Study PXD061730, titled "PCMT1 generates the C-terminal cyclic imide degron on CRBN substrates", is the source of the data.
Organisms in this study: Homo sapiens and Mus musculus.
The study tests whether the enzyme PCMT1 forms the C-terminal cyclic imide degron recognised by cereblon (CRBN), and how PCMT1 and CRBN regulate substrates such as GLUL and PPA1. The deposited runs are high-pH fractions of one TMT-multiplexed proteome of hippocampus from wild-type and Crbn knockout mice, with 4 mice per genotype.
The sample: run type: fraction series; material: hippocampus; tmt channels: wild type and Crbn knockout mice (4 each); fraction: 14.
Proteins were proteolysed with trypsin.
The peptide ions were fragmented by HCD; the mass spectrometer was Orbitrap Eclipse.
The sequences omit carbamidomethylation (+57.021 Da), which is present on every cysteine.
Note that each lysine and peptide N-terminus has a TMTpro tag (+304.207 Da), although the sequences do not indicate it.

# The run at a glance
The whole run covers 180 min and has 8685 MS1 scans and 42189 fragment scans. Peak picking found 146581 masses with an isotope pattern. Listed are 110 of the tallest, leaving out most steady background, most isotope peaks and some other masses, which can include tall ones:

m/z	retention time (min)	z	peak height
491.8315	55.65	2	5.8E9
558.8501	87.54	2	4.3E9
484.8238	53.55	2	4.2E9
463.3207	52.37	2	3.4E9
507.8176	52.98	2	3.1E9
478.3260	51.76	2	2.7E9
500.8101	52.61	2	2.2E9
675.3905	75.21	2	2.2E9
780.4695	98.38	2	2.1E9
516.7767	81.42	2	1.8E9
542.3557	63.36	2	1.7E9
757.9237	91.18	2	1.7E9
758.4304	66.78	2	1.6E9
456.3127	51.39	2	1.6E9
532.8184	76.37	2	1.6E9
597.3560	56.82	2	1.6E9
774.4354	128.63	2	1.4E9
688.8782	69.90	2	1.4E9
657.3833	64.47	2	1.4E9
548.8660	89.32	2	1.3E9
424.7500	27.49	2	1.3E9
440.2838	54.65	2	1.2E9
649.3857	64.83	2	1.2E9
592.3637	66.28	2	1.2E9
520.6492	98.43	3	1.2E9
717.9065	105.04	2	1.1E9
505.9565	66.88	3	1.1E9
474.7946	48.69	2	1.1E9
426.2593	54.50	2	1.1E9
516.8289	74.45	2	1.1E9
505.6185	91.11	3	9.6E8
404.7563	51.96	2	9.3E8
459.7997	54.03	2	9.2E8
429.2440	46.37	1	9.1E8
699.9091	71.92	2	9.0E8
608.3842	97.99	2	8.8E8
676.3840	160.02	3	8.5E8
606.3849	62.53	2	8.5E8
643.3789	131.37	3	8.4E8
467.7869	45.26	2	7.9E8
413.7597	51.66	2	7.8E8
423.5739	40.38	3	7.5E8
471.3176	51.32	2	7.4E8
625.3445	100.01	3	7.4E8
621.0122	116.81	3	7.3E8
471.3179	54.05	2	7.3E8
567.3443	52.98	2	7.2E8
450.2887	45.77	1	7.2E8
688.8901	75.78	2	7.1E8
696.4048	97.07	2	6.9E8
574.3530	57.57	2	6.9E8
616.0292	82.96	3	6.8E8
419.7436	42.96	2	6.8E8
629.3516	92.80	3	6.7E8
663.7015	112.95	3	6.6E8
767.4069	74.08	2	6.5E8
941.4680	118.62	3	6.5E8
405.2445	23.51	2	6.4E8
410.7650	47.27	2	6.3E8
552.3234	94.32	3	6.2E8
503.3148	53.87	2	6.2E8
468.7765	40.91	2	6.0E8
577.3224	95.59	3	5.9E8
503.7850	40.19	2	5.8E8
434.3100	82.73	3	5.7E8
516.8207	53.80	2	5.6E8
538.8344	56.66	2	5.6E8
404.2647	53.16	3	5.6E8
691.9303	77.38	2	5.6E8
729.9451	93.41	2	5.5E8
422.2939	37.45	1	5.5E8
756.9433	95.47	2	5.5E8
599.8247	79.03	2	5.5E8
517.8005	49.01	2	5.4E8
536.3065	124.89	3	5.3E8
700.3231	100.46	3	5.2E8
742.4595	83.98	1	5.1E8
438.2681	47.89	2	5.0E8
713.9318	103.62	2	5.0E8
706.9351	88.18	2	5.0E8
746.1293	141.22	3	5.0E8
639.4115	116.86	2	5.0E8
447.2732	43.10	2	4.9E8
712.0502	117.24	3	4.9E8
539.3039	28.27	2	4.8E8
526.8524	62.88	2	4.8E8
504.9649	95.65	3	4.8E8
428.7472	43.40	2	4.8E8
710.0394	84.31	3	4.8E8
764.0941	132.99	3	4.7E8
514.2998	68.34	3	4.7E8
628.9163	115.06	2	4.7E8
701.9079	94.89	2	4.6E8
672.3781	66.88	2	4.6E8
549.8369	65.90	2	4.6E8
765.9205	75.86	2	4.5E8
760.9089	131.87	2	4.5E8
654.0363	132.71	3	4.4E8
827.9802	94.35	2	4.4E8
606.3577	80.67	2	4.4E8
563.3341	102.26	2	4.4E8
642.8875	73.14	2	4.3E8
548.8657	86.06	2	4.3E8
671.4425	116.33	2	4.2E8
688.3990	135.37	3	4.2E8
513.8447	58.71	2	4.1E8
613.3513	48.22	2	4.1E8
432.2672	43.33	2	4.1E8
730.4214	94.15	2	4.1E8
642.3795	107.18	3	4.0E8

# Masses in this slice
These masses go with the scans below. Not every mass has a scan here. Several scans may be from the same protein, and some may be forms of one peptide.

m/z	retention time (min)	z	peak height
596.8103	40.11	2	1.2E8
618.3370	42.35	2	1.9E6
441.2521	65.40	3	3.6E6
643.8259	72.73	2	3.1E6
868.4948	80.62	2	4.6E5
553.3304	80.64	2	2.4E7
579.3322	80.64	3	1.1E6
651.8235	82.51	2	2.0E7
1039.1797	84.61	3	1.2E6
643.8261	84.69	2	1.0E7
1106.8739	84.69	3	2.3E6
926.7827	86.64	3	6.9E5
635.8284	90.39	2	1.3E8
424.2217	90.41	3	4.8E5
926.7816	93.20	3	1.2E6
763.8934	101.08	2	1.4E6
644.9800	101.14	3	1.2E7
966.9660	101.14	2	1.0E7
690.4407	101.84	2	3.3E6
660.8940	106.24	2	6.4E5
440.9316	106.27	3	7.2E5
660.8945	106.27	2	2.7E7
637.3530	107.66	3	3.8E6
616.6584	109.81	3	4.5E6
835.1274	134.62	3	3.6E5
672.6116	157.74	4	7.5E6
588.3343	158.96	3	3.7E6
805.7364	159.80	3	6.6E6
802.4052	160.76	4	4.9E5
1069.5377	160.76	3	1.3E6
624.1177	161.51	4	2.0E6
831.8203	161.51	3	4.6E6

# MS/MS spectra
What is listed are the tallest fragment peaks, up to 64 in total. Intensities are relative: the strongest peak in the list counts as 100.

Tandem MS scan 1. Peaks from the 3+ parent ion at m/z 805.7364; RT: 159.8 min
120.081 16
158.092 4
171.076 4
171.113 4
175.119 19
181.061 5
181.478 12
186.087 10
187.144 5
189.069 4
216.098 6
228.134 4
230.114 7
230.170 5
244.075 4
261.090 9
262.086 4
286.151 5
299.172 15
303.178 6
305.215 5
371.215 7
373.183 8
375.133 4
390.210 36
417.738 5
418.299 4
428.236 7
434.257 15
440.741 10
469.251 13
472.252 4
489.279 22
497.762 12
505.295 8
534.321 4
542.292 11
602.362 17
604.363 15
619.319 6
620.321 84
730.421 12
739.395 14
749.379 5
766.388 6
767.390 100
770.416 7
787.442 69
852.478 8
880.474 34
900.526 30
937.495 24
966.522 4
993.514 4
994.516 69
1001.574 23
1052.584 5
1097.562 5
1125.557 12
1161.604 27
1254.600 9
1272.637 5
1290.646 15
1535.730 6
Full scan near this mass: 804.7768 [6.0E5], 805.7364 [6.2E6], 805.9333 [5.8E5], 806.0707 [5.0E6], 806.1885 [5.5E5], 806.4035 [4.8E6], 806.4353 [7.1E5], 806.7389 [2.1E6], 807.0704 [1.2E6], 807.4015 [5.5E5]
Ions assigned:
* 175.119 = y1 +R
* 303.178 = y2 +Q
* 390.210 = y3 +S
* 489.279 = y4 +V
* 602.362 = y5 +I
* 730.421 = y6 +Q
* 787.442 = y7 +G
* 900.526 = y8 +L
* 1001.574 = y9 +T
* 1161.604 = y10 +C
* 1290.646 = y11 +E
* 1535.730 = y14 +GGM
* 434.257 = b1 +E
* 505.295 = b2 +A
* 620.321 = b3 +D
* 767.390 = b4 +F
* 880.474 = b5 +L
* 937.495 = b6 +G
* 994.516 = b7 +G
* 1125.557 = b8 +M
* 1254.600 = b9 +E
* 158.092 = y1-NH3
* 286.151 = y2-NH3
* 373.183 = y3-NH3
* 472.252 = y4-NH3
* 770.416 = y7-NH3
* 1272.637 = y11-H2O
* 749.379 = b4-H2O
* 739.395 = a4
* 852.478 = a5
* 966.522 = a7
* 1097.562 = a8
* 171.113 = LG internal
* 186.087 = GQ internal
* 189.069 = GM internal
* 216.098 = SQ internal
* 228.134 = LGG internal
* 244.075 = CT-H2O internal
* 261.090 = ME internal
* 262.086 = CT internal
* 299.172 = LGQ internal
* 375.133 = GGME internal
* 120.081 = F immonium
* 305.215 = tag ion
Candidates: {"EADFLGGMECTLGQIVSQR": "99%"}

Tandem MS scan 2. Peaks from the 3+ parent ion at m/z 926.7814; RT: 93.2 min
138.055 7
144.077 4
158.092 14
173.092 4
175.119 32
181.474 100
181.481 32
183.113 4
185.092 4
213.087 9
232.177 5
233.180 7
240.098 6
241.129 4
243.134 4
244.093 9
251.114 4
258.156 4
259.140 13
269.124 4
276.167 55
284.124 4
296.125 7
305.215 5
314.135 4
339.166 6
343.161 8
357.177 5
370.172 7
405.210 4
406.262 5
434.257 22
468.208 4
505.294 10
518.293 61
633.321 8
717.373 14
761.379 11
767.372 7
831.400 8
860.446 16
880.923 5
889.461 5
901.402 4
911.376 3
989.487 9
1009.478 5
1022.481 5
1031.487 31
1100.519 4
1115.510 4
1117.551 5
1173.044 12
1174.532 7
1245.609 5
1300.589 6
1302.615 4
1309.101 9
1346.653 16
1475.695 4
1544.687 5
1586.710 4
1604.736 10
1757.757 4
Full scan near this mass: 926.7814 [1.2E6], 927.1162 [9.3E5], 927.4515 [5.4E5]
Ions assigned:
* 175.119 = y1 +R
* 276.167 = y2 +T
* 405.210 = y3 +E
* 518.293 = y4 +L
* 633.321 = y5 +D
* 761.379 = y6 +Q
* 860.446 = y7 +V
* 989.487 = y8 +Q(deam)
* 1117.551 = y9 +Q
* 1245.609 = y10 +Q
* 1346.653 = y11 +T
* 1475.695 = y12 +E
* 1604.736 = y13 +E
* 880.923 = y14++ +R
* 1031.487 = y17++ +TAE
* 1173.044 = y20++ +APD
* 434.257 = b1 +E
* 505.294 = b2 +A
* 717.373 = b4 +PD
* 889.461 = b6 +TA
* 767.372 = b11++
* 831.400 = b12++ +Q
* 1009.478 = b15++ +QQ(deam)V
* 1302.615 = b20++
* 158.092 = y1-NH3
* 258.156 = y2-H2O
* 259.140 = y2-NH3
* 1100.519 = y9-NH3
* 1022.481 = y17-H2O++
* 406.262 = a1
* 173.092 = TA internal
* 185.092 = PD-CO internal
* 213.087 = PD internal
* 243.134 = LE internal
* 244.093 = QD internal
* 284.124 = APD internal
* 296.125 = PDT-H2O internal
* 314.135 = PDT internal
* 343.161 = VQD internal
* 357.177 = QQ(deam)V internal
* 305.215 = tag ion
Candidates: {"EAPDTAEREETQQQ(deam)VQDLETR": "98%"}

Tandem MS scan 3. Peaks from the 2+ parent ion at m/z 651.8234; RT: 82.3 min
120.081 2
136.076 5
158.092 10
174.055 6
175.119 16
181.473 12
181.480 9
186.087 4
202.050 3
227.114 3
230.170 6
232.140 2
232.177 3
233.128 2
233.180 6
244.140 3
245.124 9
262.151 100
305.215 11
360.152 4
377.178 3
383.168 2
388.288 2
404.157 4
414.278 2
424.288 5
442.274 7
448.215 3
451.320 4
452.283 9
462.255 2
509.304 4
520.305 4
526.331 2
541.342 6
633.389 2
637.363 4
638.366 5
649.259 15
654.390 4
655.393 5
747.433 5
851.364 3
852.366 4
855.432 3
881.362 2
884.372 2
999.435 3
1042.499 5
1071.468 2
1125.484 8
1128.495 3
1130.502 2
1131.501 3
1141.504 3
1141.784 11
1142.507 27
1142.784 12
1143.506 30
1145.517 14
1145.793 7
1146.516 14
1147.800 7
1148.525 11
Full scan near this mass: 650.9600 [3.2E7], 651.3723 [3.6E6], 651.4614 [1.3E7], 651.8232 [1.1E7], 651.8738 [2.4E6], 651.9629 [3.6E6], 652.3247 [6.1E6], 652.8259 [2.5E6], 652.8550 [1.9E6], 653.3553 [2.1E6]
Ions assigned:
* 175.119 = y1 +R
* 262.151 = y2 +S
* 377.178 = y3 +D
* 448.215 = y4 +A
* 851.364 = y7 +GQW(diox)
* 452.283 = b1 +F
* 509.304 = b2 +G
* 637.363 = b3 +Q
* 855.432 = b4 +W(diox)
* 158.092 = y1-NH3
* 244.140 = y2-H2O
* 245.124 = y2-NH3
* 360.152 = y3-NH3
* 649.259 = y5-NH3
* 424.288 = a1
* 404.157 = GQW(diox) internal
* 120.081 = F immonium
* 305.215 = tag ion
Candidates: {"FGQW(diox)ADSR": "90%"}

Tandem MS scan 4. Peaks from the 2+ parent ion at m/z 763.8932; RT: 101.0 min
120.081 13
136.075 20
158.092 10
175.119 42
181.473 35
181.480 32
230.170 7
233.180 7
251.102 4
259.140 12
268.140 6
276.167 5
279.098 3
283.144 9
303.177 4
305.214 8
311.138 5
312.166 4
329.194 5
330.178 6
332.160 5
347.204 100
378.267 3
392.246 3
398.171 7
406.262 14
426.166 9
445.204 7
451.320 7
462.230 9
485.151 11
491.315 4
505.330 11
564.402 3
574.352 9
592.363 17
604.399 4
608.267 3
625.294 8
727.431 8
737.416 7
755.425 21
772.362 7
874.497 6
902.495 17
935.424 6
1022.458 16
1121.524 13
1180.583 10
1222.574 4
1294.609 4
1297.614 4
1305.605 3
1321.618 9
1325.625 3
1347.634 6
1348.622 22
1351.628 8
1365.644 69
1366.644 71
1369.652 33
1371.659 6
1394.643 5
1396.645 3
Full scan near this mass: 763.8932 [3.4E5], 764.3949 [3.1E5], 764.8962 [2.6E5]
Ions assigned:
* 175.119 = y1 +R
* 276.167 = y2 +T
* 347.204 = y3 +A
* 462.230 = y4 +D
* 625.294 = y5 +Y
* 772.362 = y6 +F
* 935.424 = y7 +Y
* 1022.458 = y8 +S
* 1121.524 = y9 +V
* 406.262 = b1 +T
* 505.330 = b2 +V
* 592.363 = b3 +S
* 755.425 = b4 +Y
* 902.495 = b5 +F
* 1180.583 = b7 +YD
* 158.092 = y1-NH3
* 259.140 = y2-NH3
* 329.194 = y3-H2O
* 330.178 = y3-NH3
* 445.204 = y4-NH3
* 608.267 = y5-NH3
* 574.352 = b3-H2O
* 737.416 = b4-H2O
* 378.267 = a1
* 727.431 = a4
* 874.497 = a5
* 251.102 = SY internal
* 279.098 = YD internal
* 283.144 = YF-CO internal
* 311.138 = YF internal
* 398.171 = SYF internal
* 426.166 = FYD internal
* 120.081 = F immonium
* 136.075 = Y immonium
* 305.214 = tag ion
Candidates: {"TVSYFYDATR": "99%"}

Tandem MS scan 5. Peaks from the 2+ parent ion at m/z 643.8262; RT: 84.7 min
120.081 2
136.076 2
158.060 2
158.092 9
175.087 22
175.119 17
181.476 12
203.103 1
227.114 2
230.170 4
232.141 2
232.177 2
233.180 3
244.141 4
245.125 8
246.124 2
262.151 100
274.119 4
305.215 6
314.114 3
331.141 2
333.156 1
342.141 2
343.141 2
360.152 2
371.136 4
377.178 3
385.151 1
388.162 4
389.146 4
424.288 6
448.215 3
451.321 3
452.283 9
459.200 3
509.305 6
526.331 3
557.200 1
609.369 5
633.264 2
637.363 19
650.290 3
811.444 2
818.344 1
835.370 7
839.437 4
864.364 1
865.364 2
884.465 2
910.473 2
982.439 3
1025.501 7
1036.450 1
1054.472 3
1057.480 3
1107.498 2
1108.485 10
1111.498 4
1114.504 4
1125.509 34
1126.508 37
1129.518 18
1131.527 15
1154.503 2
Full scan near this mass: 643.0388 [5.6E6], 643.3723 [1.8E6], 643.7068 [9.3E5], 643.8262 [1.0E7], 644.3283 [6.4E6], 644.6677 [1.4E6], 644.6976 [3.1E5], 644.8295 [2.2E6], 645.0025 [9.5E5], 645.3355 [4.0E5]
Relative to scan 3, the neutral mass is about 15.99 Da lighter. Recurring here: that scan's b1, b2, b3, y1, y2, y3 and y4. Moved by the same mass: scan 3's b4 to 839.437, y7 to 835.370.
Ions assigned:
* 175.119 = y1 +R
* 262.151 = y2 +S
* 377.178 = y3 +D
* 448.215 = y4 +A
* 650.290 = y5 +W(ox)
* 835.370 = y7 +GQ
* 452.283 = b1 +F
* 509.305 = b2 +G
* 637.363 = b3 +Q
* 839.437 = b4 +W(ox)
* 910.473 = b5 +A
* 1025.501 = b6 +D
* 158.092 = y1-NH3
* 244.141 = y2-H2O
* 245.125 = y2-NH3
* 360.152 = y3-NH3
* 633.264 = y5-NH3
* 818.344 = y7-NH3
* 424.288 = a1
* 609.369 = a3
* 811.444 = a4
* 246.124 = W(ox)A-CO internal
* 274.119 = W(ox)A internal
* 331.141 = QW(ox) internal
* 388.162 = GQW(ox) internal
* 389.146 = W(ox)AD internal
* 459.200 = GQW(ox)A internal
* 120.081 = F immonium
* 305.215 = tag ion
Candidates: {"FGQW(ox)ADSR": "90%"}

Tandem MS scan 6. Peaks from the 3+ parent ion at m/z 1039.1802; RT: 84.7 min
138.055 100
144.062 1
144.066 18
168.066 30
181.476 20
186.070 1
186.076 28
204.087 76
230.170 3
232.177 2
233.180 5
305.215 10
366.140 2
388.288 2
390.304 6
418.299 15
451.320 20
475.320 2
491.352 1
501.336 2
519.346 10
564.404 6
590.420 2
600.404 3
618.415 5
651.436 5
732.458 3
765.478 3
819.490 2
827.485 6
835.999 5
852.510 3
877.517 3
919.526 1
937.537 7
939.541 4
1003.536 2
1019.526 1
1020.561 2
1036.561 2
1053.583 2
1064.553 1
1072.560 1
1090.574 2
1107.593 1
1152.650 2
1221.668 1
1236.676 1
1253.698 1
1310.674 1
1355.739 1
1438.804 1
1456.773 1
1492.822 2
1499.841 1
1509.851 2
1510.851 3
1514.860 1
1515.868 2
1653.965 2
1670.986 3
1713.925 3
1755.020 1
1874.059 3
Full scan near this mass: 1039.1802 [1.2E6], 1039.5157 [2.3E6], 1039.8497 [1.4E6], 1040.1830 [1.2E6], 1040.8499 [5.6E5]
Ions assigned:
* 451.320 = y1 +K
* 564.404 = y2 +I
* 651.436 = y3 +S
* 765.478 = y4 +N
* 852.510 = y5 +S
* 939.541 = y6 +S
* 1053.583 = y7 +N
* 1152.650 = y8 +V
* 1253.698 = y9 +T
* 418.299 = b1 +L
* 519.346 = b2 +T
* 618.415 = b3 +V
* 732.458 = b4 +N
* 819.490 = b5 +S
* 1020.561 = b7 +SN
* 1107.593 = b8 +S
* 1036.561 = y7-NH3
* 1236.676 = y9-NH3
* 501.336 = b2-H2O
* 600.404 = b3-H2O
* 1003.536 = b7-NH3
* 1090.574 = b8-NH3
* 390.304 = a1
* 491.352 = a2
* 590.420 = a3
* 138.055 = HexNAc fragment
* 144.066 = HexNAc fragment
* 168.066 = HexNAc-2H2O
* 186.076 = HexNAc-H2O
* 204.087 = HexNAc
* 366.140 = HexHexNAc
* 835.999 = Y0++
* 937.537 = Y1++
* 1670.986 = Y0
* 1874.059 = Y1
* 305.215 = tag ion
Candidates: {"LTVNSSNSIK, glycosylated (about 1445 Da of glycan, composition uncertain)": "90%"}

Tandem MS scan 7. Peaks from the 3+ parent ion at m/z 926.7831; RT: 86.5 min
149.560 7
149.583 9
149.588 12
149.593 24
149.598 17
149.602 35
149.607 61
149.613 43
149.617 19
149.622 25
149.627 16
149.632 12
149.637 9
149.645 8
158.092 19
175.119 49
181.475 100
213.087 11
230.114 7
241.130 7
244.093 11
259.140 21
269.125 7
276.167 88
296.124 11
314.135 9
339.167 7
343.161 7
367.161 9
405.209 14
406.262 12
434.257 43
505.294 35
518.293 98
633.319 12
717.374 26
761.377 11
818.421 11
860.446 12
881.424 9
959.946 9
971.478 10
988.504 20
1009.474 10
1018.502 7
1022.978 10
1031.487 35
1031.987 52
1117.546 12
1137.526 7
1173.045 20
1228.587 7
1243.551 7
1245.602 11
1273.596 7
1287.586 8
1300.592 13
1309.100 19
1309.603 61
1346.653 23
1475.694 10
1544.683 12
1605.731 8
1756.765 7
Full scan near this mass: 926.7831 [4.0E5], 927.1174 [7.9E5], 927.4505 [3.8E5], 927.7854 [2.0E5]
Same precursor as scan 2, but 7 min earlier. A modification may sit on another residue here, which would move the fragments between the two sites. Recurring here: that scan's y6, y7, y9, y10, y11, y12, y17++ and y20++.
Ions assigned:
* 175.119 = y1 +R
* 276.167 = y2 +T
* 405.209 = y3 +E
* 518.293 = y4 +L
* 633.319 = y5 +D
* 761.377 = y6 +Q
* 860.446 = y7 +V
* 988.504 = y8 +Q
* 1117.546 = y9 +Q(deam)
* 1245.602 = y10 +Q
* 1346.653 = y11 +T
* 1475.694 = y12 +E
* 1031.487 = y17++
* 1137.526 = y19++ +PD
* 1173.045 = y20++ +A
* 434.257 = b1 +E
* 505.294 = b2 +A
* 717.374 = b4 +PD
* 818.421 = b5 +T
* 1018.502 = b7 +AE
* 959.946 = b14++
* 158.092 = y1-NH3
* 259.140 = y2-NH3
* 971.478 = y8-NH3
* 1228.587 = y10-NH3
* 1022.978 = y17-NH3++
* 406.262 = a1
* 213.087 = PD internal
* 230.114 = TQ internal
* 244.093 = QD internal
* 296.124 = PDT-H2O internal
* 314.135 = PDT internal
* 343.161 = VQD internal
* 1031.987 = y17++ iso1
Candidates: {"EAPDTAEREETQQ(deam)QVQDLETR": "95%"}

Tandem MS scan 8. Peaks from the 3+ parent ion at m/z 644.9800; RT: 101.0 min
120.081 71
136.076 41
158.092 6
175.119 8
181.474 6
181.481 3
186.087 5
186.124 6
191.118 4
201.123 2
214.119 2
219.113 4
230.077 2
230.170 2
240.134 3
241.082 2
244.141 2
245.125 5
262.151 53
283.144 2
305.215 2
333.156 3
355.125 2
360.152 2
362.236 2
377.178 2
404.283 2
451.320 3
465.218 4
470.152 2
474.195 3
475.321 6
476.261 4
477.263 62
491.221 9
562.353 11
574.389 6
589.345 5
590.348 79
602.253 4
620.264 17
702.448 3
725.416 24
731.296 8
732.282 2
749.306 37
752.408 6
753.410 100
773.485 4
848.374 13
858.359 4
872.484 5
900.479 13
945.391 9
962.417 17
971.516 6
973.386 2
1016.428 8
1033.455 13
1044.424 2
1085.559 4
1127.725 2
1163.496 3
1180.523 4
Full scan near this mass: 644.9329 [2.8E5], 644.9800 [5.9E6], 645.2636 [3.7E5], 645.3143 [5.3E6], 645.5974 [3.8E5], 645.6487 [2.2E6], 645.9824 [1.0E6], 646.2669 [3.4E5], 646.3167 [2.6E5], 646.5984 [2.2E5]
Ions assigned:
* 175.119 = y1 +R
* 262.151 = y2 +S
* 377.178 = y3 +D
* 491.221 = y4 +N
* 620.264 = y5 +E
* 749.306 = y6 +E
* 848.374 = y7 +V
* 962.417 = y8 +N
* 1033.455 = y9 +A
* 1180.523 = y10 +F
* 362.236 = b1 +G
* 477.263 = b2 +D
* 590.348 = b3 +L
* 753.410 = b4 +Y
* 900.479 = b5 +F
* 971.516 = b6 +A
* 1085.559 = b7 +N
* 158.092 = y1-NH3
* 244.141 = y2-H2O
* 245.125 = y2-NH3
* 360.152 = y3-NH3
* 474.195 = y4-NH3
* 602.253 = y5-H2O
* 731.296 = y6-H2O
* 732.282 = y6-NH3
* 945.391 = y8-NH3
* 1016.428 = y9-NH3
* 1163.496 = y10-NH3
* 562.353 = a3
* 725.416 = a4
* 872.484 = a5
* 186.087 = AN internal
* 186.124 = NV-CO internal
* 191.118 = FA-CO internal
* 214.119 = NV internal
* 219.113 = FA internal
* 230.077 = ND internal
* 333.156 = FAN internal
* 120.081 = F immonium
* 136.076 = Y immonium
* 305.215 = tag ion
Candidates: {"GDLYFANVEENDSR": "99%"}

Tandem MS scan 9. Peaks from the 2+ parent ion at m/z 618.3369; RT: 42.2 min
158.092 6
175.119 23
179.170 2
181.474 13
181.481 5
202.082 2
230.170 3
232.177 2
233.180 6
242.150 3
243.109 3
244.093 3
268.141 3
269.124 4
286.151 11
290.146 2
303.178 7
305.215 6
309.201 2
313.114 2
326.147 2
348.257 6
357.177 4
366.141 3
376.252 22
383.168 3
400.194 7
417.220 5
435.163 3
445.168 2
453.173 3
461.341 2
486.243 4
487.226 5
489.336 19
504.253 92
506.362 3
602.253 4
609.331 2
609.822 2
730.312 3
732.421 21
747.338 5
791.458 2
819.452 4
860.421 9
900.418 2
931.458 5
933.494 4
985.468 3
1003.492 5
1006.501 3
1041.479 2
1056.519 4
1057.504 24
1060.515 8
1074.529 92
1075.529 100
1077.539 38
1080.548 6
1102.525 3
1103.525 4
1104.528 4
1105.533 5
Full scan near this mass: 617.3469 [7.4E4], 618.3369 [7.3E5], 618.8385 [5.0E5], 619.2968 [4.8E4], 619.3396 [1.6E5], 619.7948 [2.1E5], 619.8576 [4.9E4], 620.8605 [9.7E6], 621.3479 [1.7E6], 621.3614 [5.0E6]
Ions assigned:
* 175.119 = y1 +R
* 303.178 = y2 +Q
* 417.220 = y3 +N
* 504.253 = y4 +S
* 747.338 = y6 +QD
* 860.421 = y7 +L
* 376.252 = b1 +A
* 489.336 = b2 +L
* 732.421 = b4 +QD
* 819.452 = b5 +S
* 933.494 = b6 +N
* 158.092 = y1-NH3
* 286.151 = y2-NH3
* 400.194 = y3-NH3
* 486.243 = y4-H2O
* 487.226 = y4-NH3
* 602.253 = y5-NH3
* 730.312 = y6-NH3
* 348.257 = a1
* 461.341 = a2
* 791.458 = a5
* 609.331 = precursor-H2O++
* 609.822 = precursor-NH3++
* 202.082 = SN internal
* 242.150 = LQ internal
* 243.109 = NQ internal
* 244.093 = QD internal
* 357.177 = LQD internal
* 445.168 = QDSN internal
* 305.215 = tag ion
Candidates: {"ALQDSNQR": "99%"}

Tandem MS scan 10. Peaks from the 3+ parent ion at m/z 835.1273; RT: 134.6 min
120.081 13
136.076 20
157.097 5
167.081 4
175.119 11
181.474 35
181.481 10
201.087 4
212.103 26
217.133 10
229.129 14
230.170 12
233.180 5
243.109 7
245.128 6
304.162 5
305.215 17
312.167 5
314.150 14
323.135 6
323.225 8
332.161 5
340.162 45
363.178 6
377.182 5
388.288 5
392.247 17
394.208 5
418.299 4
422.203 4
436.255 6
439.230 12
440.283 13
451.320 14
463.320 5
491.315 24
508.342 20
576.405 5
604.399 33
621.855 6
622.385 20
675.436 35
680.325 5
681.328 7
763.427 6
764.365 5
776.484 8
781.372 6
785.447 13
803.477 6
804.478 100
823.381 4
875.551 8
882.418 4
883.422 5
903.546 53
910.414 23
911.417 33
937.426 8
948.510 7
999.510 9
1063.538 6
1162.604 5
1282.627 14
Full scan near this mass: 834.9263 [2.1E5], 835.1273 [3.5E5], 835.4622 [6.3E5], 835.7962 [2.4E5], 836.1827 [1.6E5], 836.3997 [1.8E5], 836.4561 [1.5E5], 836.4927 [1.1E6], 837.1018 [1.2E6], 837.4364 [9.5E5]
Ions assigned:
* 451.320 = y1 +K
* 508.342 = y2 +G
* 622.385 = y3 +N
* 785.447 = y4 +Y
* 948.510 = y5 +Y
* 1063.538 = y6 +D
* 1162.604 = y7 +V
* 392.247 = b1 +S
* 491.315 = b2 +V
* 604.399 = b3 +L
* 675.436 = b4 +A
* 804.478 = b5 +E
* 903.546 = b6 +V
* 463.320 = a2
* 576.405 = a3
* 776.484 = a5
* 875.551 = a6
* 201.087 = AE internal
* 212.103 = PN internal
* 243.109 = NQ internal
* 340.162 = PNQ internal
* 439.230 = VPNQ internal
* 136.076 = Y immonium
* 305.215 = tag ion
Candidates: {"SVLAEVPNQVVDYYNGK": "99%"}

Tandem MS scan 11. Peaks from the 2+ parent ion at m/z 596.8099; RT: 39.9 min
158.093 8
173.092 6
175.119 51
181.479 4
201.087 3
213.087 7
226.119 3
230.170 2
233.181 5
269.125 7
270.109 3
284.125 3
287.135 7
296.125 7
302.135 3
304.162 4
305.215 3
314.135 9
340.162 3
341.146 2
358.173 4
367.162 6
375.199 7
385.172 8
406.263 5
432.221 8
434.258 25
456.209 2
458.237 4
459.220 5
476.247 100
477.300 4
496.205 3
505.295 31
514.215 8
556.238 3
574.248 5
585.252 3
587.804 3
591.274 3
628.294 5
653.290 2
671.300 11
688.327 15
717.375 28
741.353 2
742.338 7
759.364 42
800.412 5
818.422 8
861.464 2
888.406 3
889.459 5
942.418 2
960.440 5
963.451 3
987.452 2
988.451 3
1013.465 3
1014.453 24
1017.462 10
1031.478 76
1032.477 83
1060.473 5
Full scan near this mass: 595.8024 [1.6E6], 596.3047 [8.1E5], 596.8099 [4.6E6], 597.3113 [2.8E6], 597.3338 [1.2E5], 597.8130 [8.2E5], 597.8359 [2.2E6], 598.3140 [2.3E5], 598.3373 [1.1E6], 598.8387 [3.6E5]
Relative to scan 2, this peptide measures about 1585.72 Da lighter. Shared peaks include that scan's b1, b2, b4, b6 and y1.
Ions assigned:
* 175.119 = y1 +R
* 304.162 = y2 +E
* 375.199 = y3 +A
* 476.247 = y4 +T
* 591.274 = y5 +D
* 688.327 = y6 +P
* 759.364 = y7 +A
* 434.258 = b1 +E
* 505.295 = b2 +A
* 717.375 = b4 +PD
* 818.422 = b5 +T
* 889.459 = b6 +A
* 158.093 = y1-NH3
* 287.135 = y2-NH3
* 358.173 = y3-NH3
* 458.237 = y4-H2O
* 459.220 = y4-NH3
* 574.248 = y5-NH3
* 671.300 = y6-NH3
* 741.353 = y7-H2O
* 742.338 = y7-NH3
* 800.412 = b5-H2O
* 406.263 = a1
* 477.300 = a2
* 861.464 = a6
* 587.804 = precursor-H2O++
* 173.092 = TA internal
* 201.087 = AE internal
* 213.087 = PD internal
* 284.125 = APD internal
* 296.125 = PDT-H2O internal
* 302.135 = TAE internal
* 314.135 = PDT internal
* 385.172 = APDT internal
* 514.215 = PDTAE internal
* 305.215 = tag ion
Candidates: {"EAPDTAER": "99%"}

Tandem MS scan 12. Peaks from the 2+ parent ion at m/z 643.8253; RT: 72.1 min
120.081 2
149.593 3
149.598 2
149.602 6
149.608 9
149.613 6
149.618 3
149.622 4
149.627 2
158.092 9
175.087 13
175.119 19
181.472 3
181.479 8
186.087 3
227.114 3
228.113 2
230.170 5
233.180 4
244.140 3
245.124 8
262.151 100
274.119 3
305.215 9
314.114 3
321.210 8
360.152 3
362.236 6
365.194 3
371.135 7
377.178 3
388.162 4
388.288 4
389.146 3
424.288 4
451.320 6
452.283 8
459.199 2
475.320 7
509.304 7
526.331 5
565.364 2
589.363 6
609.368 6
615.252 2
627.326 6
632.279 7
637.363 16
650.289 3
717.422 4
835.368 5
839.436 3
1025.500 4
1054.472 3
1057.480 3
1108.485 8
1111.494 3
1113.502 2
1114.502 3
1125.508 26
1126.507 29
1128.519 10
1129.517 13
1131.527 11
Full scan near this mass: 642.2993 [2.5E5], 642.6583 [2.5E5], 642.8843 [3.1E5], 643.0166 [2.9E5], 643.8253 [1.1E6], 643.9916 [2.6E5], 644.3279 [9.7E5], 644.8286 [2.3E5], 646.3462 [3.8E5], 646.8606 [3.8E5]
Same precursor as scan 5, but 13 min earlier. Recurring here: scan 5's b3, b4, b6, y1, y2, y3, y5 and y7.
Ions assigned:
* 175.119 = y1 +R
* 262.151 = y2 +S
* 377.178 = y3 +D
* 650.289 = y5 +W(ox)A
* 835.368 = y7 +GQ
* 452.283 = b1 +F
* 509.304 = b2 +G
* 637.363 = b3 +Q
* 839.436 = b4 +W(ox)
* 1025.500 = b6 +AD
* 158.092 = y1-NH3
* 244.140 = y2-H2O
* 245.124 = y2-NH3
* 360.152 = y3-NH3
* 632.279 = y5-H2O
* 424.288 = a1
* 609.368 = a3
* 186.087 = GQ internal
* 274.119 = W(ox)A internal
* 388.162 = GQW(ox) internal
* 389.146 = W(ox)AD internal
* 459.199 = GQW(ox)A internal
* 120.081 = F immonium
* 305.215 = tag ion
Candidates: {"FGQW(ox)ADSR": "90%"}

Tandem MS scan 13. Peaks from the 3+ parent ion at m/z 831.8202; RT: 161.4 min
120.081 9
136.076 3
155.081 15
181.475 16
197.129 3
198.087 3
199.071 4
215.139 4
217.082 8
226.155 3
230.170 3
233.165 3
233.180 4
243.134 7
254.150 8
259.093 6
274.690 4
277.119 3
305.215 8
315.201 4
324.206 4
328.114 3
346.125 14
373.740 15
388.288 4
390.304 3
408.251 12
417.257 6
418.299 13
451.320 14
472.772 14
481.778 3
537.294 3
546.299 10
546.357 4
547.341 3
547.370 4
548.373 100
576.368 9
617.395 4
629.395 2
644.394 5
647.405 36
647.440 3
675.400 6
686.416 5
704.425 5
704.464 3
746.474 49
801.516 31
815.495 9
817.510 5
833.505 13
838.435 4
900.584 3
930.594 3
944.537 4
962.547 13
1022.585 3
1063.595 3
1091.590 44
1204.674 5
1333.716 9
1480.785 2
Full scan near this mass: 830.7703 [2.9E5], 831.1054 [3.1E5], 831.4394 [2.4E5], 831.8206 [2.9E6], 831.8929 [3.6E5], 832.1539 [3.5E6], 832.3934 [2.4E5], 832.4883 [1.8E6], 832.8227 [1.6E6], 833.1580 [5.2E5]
Ions assigned:
* 451.320 = y1 +K
* 548.373 = y2 +P
* 274.690 = y2++
* 647.440 = y3 +V
* 704.464 = y4 +G
* 801.516 = y5 +P
* 900.584 = y6 +V
* 418.299 = b1 +L
* 576.368 = b3 +GT
* 647.405 = b4 +A
* 746.474 = b5 +V
* 833.505 = b6 +S
* 962.547 = b7 +E
* 1091.590 = b8 +E
* 1204.674 = b9 +I
* 1333.716 = b10 +E
* 1480.785 = b11 +F
* 629.395 = b4-H2O
* 815.495 = b6-H2O
* 944.537 = b7-H2O
* 390.304 = a1
* 1063.595 = a8
* 155.081 = PG internal
* 197.129 = VP internal
* 199.071 = SE-H2O internal
* 215.139 = EI-CO internal
* 217.082 = SE internal
* 243.134 = EI internal
* 254.150 = VPG internal
* 259.093 = EE internal
* 277.119 = EF internal
* 328.114 = SEE-H2O internal
* 346.125 = SEE internal
* 120.081 = F immonium
* 305.215 = tag ion
Candidates: {"LGTAVSEEIEFIVPGVPK": "99%"}

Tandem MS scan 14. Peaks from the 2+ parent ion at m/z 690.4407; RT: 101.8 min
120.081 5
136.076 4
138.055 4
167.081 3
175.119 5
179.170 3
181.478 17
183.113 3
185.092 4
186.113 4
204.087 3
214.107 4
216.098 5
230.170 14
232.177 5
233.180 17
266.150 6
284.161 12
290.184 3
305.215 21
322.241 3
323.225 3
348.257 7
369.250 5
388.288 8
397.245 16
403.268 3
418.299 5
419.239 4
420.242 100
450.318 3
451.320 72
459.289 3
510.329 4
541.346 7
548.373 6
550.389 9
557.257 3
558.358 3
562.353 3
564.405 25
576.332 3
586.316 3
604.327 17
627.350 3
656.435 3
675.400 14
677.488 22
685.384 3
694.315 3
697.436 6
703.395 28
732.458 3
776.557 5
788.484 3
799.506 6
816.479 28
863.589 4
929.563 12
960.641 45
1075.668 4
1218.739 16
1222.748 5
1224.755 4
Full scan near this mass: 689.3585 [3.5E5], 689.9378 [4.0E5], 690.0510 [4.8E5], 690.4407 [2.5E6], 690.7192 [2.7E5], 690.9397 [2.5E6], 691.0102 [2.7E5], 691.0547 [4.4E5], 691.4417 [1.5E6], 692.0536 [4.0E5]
Ions assigned:
* 451.320 = y1 +K
* 564.405 = y2 +I
* 677.488 = y3 +L
* 776.557 = y4 +V
* 863.589 = y5 +S
* 960.641 = y6 +P
* 420.242 = b1 +D
* 604.327 = b3 +PS
* 703.395 = b4 +V
* 816.479 = b5 +L
* 929.563 = b6 +I
* 586.316 = b3-H2O
* 685.384 = b4-H2O
* 576.332 = a3
* 675.400 = a4
* 788.484 = a5
* 167.081 = PS-H2O internal
* 185.092 = PS internal
* 266.150 = PSV-H2O internal
* 284.161 = PSV internal
* 397.245 = PSVL internal
* 510.329 = PSVLI internal
* 305.215 = tag ion
Candidates: {"DPSVLIK": "99%"}

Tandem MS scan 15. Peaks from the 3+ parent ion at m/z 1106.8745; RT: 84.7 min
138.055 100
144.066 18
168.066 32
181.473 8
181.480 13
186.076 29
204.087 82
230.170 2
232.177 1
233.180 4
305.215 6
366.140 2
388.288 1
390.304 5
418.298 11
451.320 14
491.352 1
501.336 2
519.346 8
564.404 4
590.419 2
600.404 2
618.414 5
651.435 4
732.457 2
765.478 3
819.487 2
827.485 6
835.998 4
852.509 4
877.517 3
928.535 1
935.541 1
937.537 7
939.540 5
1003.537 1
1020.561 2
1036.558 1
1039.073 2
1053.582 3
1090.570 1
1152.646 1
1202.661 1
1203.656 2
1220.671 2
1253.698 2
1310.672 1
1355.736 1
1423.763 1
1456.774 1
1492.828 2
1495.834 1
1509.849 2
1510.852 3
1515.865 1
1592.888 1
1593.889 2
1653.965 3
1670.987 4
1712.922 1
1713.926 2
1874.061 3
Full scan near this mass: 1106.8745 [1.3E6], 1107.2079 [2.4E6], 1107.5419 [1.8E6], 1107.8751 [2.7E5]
Ions assigned:
* 451.320 = y1 +K
* 564.404 = y2 +I
* 651.435 = y3 +S
* 765.478 = y4 +N
* 852.509 = y5 +S
* 939.540 = y6 +S
* 1053.582 = y7 +N
* 1152.646 = y8 +V
* 1253.698 = y9 +T
* 418.298 = b1 +L
* 519.346 = b2 +T
* 618.414 = b3 +V
* 732.457 = b4 +N
* 819.487 = b5 +S
* 1020.561 = b7 +SN
* 1220.671 = b9 +SI
* 1036.558 = y7-NH3
* 501.336 = b2-H2O
* 600.404 = b3-H2O
* 1003.537 = b7-NH3
* 1090.570 = b8-NH3
* 1202.661 = b9-H2O
* 1203.656 = b9-NH3
* 390.304 = a1
* 491.352 = a2
* 590.419 = a3
* 138.055 = HexNAc fragment
* 144.066 = HexNAc fragment
* 168.066 = HexNAc-2H2O
* 186.076 = HexNAc-H2O
* 204.087 = HexNAc
* 366.140 = HexHexNAc
* 835.998 = Y0++
* 937.537 = Y1++
* 1039.073 = Y2++
* 1670.987 = Y0
* 1874.061 = Y1
* 305.215 = tag ion
Candidates: {"LTVNSSNSIK carrying about 1648 Da of N-glycan of unsettled composition": "90%"}

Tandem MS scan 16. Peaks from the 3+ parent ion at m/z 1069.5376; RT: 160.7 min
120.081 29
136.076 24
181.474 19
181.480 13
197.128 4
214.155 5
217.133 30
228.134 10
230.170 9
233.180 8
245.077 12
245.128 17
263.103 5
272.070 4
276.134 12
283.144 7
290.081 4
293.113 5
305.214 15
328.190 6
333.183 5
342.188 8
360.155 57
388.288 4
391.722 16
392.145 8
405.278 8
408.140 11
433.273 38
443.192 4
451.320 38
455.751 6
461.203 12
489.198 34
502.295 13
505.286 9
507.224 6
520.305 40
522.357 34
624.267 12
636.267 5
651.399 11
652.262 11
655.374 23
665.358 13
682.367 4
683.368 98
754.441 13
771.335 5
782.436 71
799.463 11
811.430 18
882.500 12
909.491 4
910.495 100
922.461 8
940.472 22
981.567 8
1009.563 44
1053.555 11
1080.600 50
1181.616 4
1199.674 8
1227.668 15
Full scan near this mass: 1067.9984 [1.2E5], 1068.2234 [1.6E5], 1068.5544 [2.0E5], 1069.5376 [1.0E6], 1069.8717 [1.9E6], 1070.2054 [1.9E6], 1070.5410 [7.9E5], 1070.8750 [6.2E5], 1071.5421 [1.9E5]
Ions assigned:
* 451.320 = y1 +K
* 522.357 = y2 +A
* 651.399 = y3 +E
* 811.430 = y4 +C
* 940.472 = y5 +E
* 1053.555 = y6 +I
* 1181.616 = y7 +Q
* 433.273 = b1 +Q
* 520.305 = b2 +S
* 683.368 = b3 +Y
* 782.436 = b4 +V
* 910.495 = b5 +Q
* 1009.563 = b6 +V
* 1080.600 = b7 +A
* 1227.668 = b8 +F
* 922.461 = y5-H2O
* 502.295 = b2-H2O
* 665.358 = b3-H2O
* 405.278 = a1
* 655.374 = a3
* 754.441 = a4
* 882.500 = a5
* 981.567 = a6
* 1199.674 = a8
* 217.133 = FP-CO internal
* 228.134 = VQ internal
* 245.077 = DE internal
* 245.128 = FP internal
* 263.103 = FD internal
* 272.070 = EC-H2O internal
* 276.134 = FQ internal
* 290.081 = EC internal
* 293.113 = EY internal
* 360.155 = PFD internal
* 392.145 = FDE internal
* 408.140 = DEY internal
* 489.198 = PFDE internal
* 507.224 = FPFD internal
* 652.262 = PFDEY internal
* 120.081 = F immonium
* 136.076 = Y immonium
* 305.214 = tag ion
Candidates: {"QSYVQVAFPFDEYFQIECEAK": "99%"}

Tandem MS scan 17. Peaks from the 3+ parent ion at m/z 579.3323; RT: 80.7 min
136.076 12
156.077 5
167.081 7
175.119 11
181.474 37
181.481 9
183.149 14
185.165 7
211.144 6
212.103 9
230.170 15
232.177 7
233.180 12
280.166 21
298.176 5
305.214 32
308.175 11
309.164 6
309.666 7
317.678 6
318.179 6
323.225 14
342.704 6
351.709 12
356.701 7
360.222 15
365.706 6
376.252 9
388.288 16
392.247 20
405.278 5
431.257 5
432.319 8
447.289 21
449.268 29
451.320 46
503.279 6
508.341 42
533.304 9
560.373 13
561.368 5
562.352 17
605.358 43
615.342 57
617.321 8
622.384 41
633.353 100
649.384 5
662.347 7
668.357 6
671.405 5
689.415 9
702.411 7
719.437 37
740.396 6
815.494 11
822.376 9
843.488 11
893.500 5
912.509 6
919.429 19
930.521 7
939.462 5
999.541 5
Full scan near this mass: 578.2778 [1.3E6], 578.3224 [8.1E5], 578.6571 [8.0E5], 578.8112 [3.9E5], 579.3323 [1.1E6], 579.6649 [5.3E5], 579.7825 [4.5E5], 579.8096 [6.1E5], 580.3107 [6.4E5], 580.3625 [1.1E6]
Ions assigned:
* 451.320 = y1 +K
* 508.341 = y2 +G
* 622.384 = y3 +N
* 719.437 = y4 +P
* 360.222 = y4++
* 893.500 = y6 +SS
* 392.247 = b1 +S
* 449.268 = b2 +G
* 633.353 = b4 +PS
* 843.488 = b6 +PL
* 930.521 = b7 +S
* 605.358 = y3-NH3
* 702.411 = y4-NH3
* 351.709 = y4-NH3++
* 431.257 = b2-H2O
* 615.342 = b4-H2O
* 912.509 = b7-H2O
* 999.541 = b8-H2O
* 815.494 = a6
* 183.149 = PL-CO internal
* 211.144 = PL internal
* 212.103 = PN internal
* 280.166 = SPL-H2O internal
* 298.176 = SPL internal
* 305.214 = tag ion
Candidates: {"SGPSPLSSPNGK": "99%"}

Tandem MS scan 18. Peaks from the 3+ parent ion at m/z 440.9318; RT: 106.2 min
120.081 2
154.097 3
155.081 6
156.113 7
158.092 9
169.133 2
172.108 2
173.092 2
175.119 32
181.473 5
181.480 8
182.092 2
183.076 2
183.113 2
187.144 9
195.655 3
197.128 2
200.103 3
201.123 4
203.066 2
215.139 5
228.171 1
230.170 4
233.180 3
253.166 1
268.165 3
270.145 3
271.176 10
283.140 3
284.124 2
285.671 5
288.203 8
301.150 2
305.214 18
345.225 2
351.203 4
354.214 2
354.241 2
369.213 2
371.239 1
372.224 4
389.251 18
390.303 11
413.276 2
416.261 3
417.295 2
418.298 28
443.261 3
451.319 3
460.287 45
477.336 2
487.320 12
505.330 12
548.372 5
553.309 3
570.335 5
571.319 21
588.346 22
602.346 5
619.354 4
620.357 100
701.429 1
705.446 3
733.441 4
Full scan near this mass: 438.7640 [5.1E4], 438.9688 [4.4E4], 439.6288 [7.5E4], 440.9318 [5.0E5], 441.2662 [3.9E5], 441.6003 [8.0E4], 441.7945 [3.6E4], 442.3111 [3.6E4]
Ions assigned:
* 175.119 = y1 +R
* 288.203 = y2 +L
* 389.251 = y3 +T
* 460.287 = y4 +A
* 588.346 = y5 +Q
* 701.429 = y6 +L
* 418.298 = b1 +L
* 505.330 = b2 +S
* 620.357 = b3 +D
* 733.441 = b4 +L
* 158.092 = y1-NH3
* 271.176 = y2-NH3
* 371.239 = y3-H2O
* 372.224 = y3-NH3
* 443.261 = y4-NH3
* 570.335 = y5-H2O
* 571.319 = y5-NH3
* 285.671 = y5-H2O++
* 487.320 = b2-H2O
* 602.346 = b3-H2O
* 390.303 = a1
* 477.336 = a2
* 705.446 = a4
* 155.081 = AT-H2O internal
* 172.108 = QA-CO internal
* 173.092 = AT internal
* 187.144 = TL-CO internal
* 197.128 = TL-H2O internal
* 200.103 = QA internal
* 203.066 = SD internal
* 215.139 = TL internal
* 283.140 = QAT-H2O internal
* 301.150 = QAT internal
* 305.214 = tag ion
Candidates: {"LSDLQATLR": "99%"}

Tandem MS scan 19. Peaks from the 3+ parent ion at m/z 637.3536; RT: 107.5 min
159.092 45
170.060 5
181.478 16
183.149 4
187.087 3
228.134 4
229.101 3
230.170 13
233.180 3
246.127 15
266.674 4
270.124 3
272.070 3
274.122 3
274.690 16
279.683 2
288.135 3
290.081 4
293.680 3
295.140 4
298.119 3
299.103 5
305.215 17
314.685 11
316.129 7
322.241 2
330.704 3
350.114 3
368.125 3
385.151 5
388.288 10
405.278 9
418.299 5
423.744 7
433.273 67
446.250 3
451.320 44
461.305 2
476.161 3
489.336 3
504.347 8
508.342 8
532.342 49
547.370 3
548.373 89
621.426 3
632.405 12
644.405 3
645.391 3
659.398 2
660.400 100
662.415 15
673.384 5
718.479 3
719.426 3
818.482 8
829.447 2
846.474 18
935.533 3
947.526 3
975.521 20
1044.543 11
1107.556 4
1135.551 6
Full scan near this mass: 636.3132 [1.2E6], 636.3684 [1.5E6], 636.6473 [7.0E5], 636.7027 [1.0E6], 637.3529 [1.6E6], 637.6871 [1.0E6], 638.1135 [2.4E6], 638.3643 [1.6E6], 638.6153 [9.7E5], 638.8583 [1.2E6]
Ions assigned:
* 451.320 = y1 +K
* 548.373 = y2 +P
* 274.690 = y2++
* 662.415 = y3 +N
* 935.533 = y5 +CI
* 433.273 = b1 +Q
* 532.342 = b2 +V
* 660.400 = b3 +Q
* 846.474 = b4 +W
* 975.521 = b5 +E
* 1135.551 = b6 +C
* 644.405 = y3-H2O
* 645.391 = y3-NH3
* 829.447 = b4-NH3
* 405.278 = a1
* 504.347 = a2
* 632.405 = a3
* 818.482 = a4
* 947.526 = a5
* 1107.556 = a6
* 228.134 = VQ internal
* 246.127 = CI-CO internal
* 272.070 = EC-H2O internal
* 274.122 = CI internal
* 288.135 = WE-CO internal
* 290.081 = EC internal
* 298.119 = WE-H2O internal
* 316.129 = WE internal
* 476.161 = WEC internal
* 159.092 = W immonium
* 305.215 = tag ion
Candidates: {"QVQWECINPK": "99%"}

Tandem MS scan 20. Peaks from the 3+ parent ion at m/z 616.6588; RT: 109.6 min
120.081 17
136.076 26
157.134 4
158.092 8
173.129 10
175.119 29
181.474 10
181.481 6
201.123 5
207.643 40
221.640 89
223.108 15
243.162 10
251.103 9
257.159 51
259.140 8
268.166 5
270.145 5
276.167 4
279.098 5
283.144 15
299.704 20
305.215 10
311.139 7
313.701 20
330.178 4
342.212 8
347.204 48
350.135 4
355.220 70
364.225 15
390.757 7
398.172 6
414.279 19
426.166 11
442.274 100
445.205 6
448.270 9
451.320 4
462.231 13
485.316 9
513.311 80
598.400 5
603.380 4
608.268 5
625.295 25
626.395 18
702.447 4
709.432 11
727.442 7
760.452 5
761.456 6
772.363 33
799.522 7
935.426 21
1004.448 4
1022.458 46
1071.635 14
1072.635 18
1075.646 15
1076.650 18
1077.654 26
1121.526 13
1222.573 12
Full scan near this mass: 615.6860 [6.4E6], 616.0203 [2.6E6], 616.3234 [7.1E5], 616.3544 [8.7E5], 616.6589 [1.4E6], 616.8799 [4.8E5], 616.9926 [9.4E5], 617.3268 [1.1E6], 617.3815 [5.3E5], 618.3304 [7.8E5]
Relative to scan 4, the neutral mass is about 321.18 Da heavier. Recurring here: scan 4's y2, y3, y4, y5, y6, y7, y8 and y9. Moved by the same mass: that scan's b1 to 727.442 (b4 here).
Ions assigned:
* 175.119 = y1 +R
* 276.167 = y2 +T
* 347.204 = y3 +A
* 462.231 = y4 +D
* 625.295 = y5 +Y
* 772.363 = y6 +F
* 935.426 = y7 +Y
* 1022.458 = y8 +S
* 1121.526 = y9 +V
* 1222.573 = y10 +T
* 442.274 = b1 +H
* 221.640 = b1++
* 513.311 = b2 +A
* 257.159 = b2++
* 626.395 = b3 +L
* 313.701 = b3++
* 727.442 = b4 +T
* 364.225 = b4++
* 158.092 = y1-NH3
* 259.140 = y2-NH3
* 330.178 = y3-NH3
* 445.205 = y4-NH3
* 223.108 = y4-NH3++
* 608.268 = y5-NH3
* 1004.448 = y8-H2O
* 709.432 = b4-H2O
* 355.220 = b4-H2O++
* 448.270 = b6-H2O++
* 414.279 = a1
* 485.316 = a2
* 598.400 = a3
* 173.129 = TV-CO internal
* 201.123 = TV internal
* 251.103 = SY internal
* 279.098 = YD internal
* 283.144 = YF-CO internal
* 311.139 = YF internal
* 350.135 = YDA internal
* 398.172 = SYF internal
* 426.166 = FYD internal
* 120.081 = F immonium
* 136.076 = Y immonium
* 305.215 = tag ion
Candidates: {"HALTVSYFYDATR": "99%"}

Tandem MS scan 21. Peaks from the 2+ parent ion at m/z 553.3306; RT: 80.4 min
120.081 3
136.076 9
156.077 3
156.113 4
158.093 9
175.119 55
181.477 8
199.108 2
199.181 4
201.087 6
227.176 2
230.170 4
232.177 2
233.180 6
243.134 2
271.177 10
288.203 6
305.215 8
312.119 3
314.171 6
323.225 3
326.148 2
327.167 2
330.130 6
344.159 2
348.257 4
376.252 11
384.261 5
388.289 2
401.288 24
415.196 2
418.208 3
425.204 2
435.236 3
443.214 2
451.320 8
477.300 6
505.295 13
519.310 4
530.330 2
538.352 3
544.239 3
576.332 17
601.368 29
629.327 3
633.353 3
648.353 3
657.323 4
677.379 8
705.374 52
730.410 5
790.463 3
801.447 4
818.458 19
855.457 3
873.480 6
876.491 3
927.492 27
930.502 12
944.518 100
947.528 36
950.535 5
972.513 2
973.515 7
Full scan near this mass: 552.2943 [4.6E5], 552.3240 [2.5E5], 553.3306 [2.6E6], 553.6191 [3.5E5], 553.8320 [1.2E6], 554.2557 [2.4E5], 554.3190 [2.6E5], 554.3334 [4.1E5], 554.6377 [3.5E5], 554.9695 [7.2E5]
Ions assigned:
* 175.119 = y1 +R
* 288.203 = y2 +L
* 401.288 = y3 +L
* 530.330 = y4 +E
* 601.368 = y5 +A
* 730.410 = y6 +E
* 376.252 = b1 +A
* 505.295 = b2 +E
* 576.332 = b3 +A
* 705.374 = b4 +E
* 818.458 = b5 +L
* 158.093 = y1-NH3
* 271.177 = y2-NH3
* 384.261 = y3-NH3
* 348.257 = a1
* 477.300 = a2
* 677.379 = a4
* 790.463 = a5
* 199.181 = LL-CO internal
* 201.087 = EA internal
* 227.176 = LL internal
* 243.134 = EL internal
* 312.119 = EAE-H2O internal
* 314.171 = AEL internal
* 330.130 = EAE internal
* 443.214 = EAEL internal
* 305.215 = tag ion
Candidates: {"AEAELLR": "99%"}

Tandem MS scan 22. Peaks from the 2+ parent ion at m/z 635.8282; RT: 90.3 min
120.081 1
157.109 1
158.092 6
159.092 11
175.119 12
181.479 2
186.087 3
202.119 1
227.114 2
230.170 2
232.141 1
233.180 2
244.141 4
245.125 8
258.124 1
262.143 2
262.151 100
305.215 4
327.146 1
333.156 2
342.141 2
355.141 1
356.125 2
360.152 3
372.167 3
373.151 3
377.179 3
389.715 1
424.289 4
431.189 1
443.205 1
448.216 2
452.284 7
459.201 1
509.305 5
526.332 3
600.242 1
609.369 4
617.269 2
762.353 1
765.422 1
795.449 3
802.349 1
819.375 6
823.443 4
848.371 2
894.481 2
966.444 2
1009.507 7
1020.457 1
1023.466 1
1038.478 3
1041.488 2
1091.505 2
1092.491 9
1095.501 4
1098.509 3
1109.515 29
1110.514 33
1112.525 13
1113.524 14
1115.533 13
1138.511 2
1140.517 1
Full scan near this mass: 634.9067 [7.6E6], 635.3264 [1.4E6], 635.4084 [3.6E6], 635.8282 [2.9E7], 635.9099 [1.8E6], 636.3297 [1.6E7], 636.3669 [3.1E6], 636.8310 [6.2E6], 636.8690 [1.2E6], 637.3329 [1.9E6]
Compared with scan 12, this peptide measures about 15.99 Da lighter. Recurring here: scan 12's b1, b2, y1, y2 and y3. Moved by the same mass: scan 12's b4 to 823.443, b6 to 1009.507, y7 to 819.375.
Ions assigned:
* 175.119 = y1 +R
* 262.151 = y2 +S
* 377.179 = y3 +D
* 448.216 = y4 +A
* 762.353 = y6 +QW
* 819.375 = y7 +G
* 452.284 = b1 +F
* 509.305 = b2 +G
* 823.443 = b4 +QW
* 894.481 = b5 +A
* 1009.507 = b6 +D
* 157.109 = y1-H2O
* 158.092 = y1-NH3
* 244.141 = y2-H2O
* 245.125 = y2-NH3
* 360.152 = y3-NH3
* 431.189 = y4-NH3
* 617.269 = y5-NH3
* 802.349 = y7-NH3
* 424.289 = a1
* 609.369 = a3
* 795.449 = a4
* 186.087 = GQ internal
* 258.124 = WA internal
* 372.167 = GQW internal
* 373.151 = WAD internal
* 443.205 = GQWA internal
* 120.081 = F immonium
* 159.092 = W immonium
* 305.215 = tag ion
Candidates: {"FGQWADSR": "99%"}

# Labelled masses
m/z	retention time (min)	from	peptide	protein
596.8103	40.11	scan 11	EAPDTAER	Homer3
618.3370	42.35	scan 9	ALQDSNQR	Homer3
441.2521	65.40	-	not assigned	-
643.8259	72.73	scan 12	FGQW(ox)ADSR	Homer3 (or a close relative)
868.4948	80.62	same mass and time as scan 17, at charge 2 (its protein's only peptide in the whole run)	SGPSPLSSPNGK	Ankrd17 (rests on one peptide)
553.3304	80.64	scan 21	AEAELLR	Homer3
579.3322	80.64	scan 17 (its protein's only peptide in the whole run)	SGPSPLSSPNGK	Ankrd17 (rests on one peptide)
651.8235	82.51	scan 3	FGQW(diox)ADSR	Homer3 (or a close relative)
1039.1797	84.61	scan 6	LTVNSSNSIK plus an N-glycan near 1445 Da; its composition is open	Chl1
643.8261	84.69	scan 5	FGQW(ox)ADSR	Homer3 (or a close relative)
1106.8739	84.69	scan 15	LTVNSSNSIK, glycosylated (about 1648 Da of glycan, composition uncertain)	Chl1
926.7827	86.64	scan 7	EAPDTAEREETQQ(deam)QVQDLETR	Homer3
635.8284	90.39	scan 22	FGQWADSR	Homer3 (or a close relative)
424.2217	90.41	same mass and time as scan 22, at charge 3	FGQWADSR	Homer3 (or a close relative)
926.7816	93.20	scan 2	EAPDTAEREETQQQ(deam)VQDLETR	Homer3
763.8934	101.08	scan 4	TVSYFYDATR	Homer3
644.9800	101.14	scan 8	GDLYFANVEENDSR	Chl1
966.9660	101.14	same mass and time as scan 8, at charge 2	GDLYFANVEENDSR	Chl1
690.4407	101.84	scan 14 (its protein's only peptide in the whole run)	DPSVLIK	Ccar1 (rests on one peptide)
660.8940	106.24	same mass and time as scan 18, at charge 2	LSDLQATLR	Nckipsd
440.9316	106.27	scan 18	LSDLQATLR	Nckipsd
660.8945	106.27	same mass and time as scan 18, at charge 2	LSDLQATLR	Nckipsd
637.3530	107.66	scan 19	QVQWECINPK	Cpne4
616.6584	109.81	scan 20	HALTVSYFYDATR	Homer3
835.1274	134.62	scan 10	SVLAEVPNQVVDYYNGK	Cpne4
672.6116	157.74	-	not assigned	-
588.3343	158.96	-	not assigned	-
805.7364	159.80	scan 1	EADFLGGMECTLGQIVSQR	Cpne4
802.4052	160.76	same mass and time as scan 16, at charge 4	QSYVQVAFPFDEYFQIECEAK	Chl1
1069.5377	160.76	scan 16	QSYVQVAFPFDEYFQIECEAK	Chl1
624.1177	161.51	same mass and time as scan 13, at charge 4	LGTAVSEEIEFIVPGVPK	Chl1
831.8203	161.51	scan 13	LGTAVSEEIEFIVPGVPK	Chl1

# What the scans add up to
- Scans 1, 10 and 19: 3 peptides of Copine-4 (Cpne4, Q8BLR2). These scans cover residues 107-125, 260-269 and 522-538 of its 557 residues.
- Scans 2, 3, 4, 5, 7, 9, 11, 12, 20, 21 and 22: 7 peptides of Homer protein homolog 3 (Homer3, Q99JP6). These scans cover residues 33-45, 77-84, 191-198, 222-228 and 278-298 of its 356 residues. 1 of the peptides could also come from a close relative.
- Scans 6, 8, 13, 15 and 16: 4 peptides of Neural cell adhesion molecule L1-like protein (Chl1, P70232). These scans cover residues 40-60, 115-132, 186-199 and 222-231 of its 1209 residues.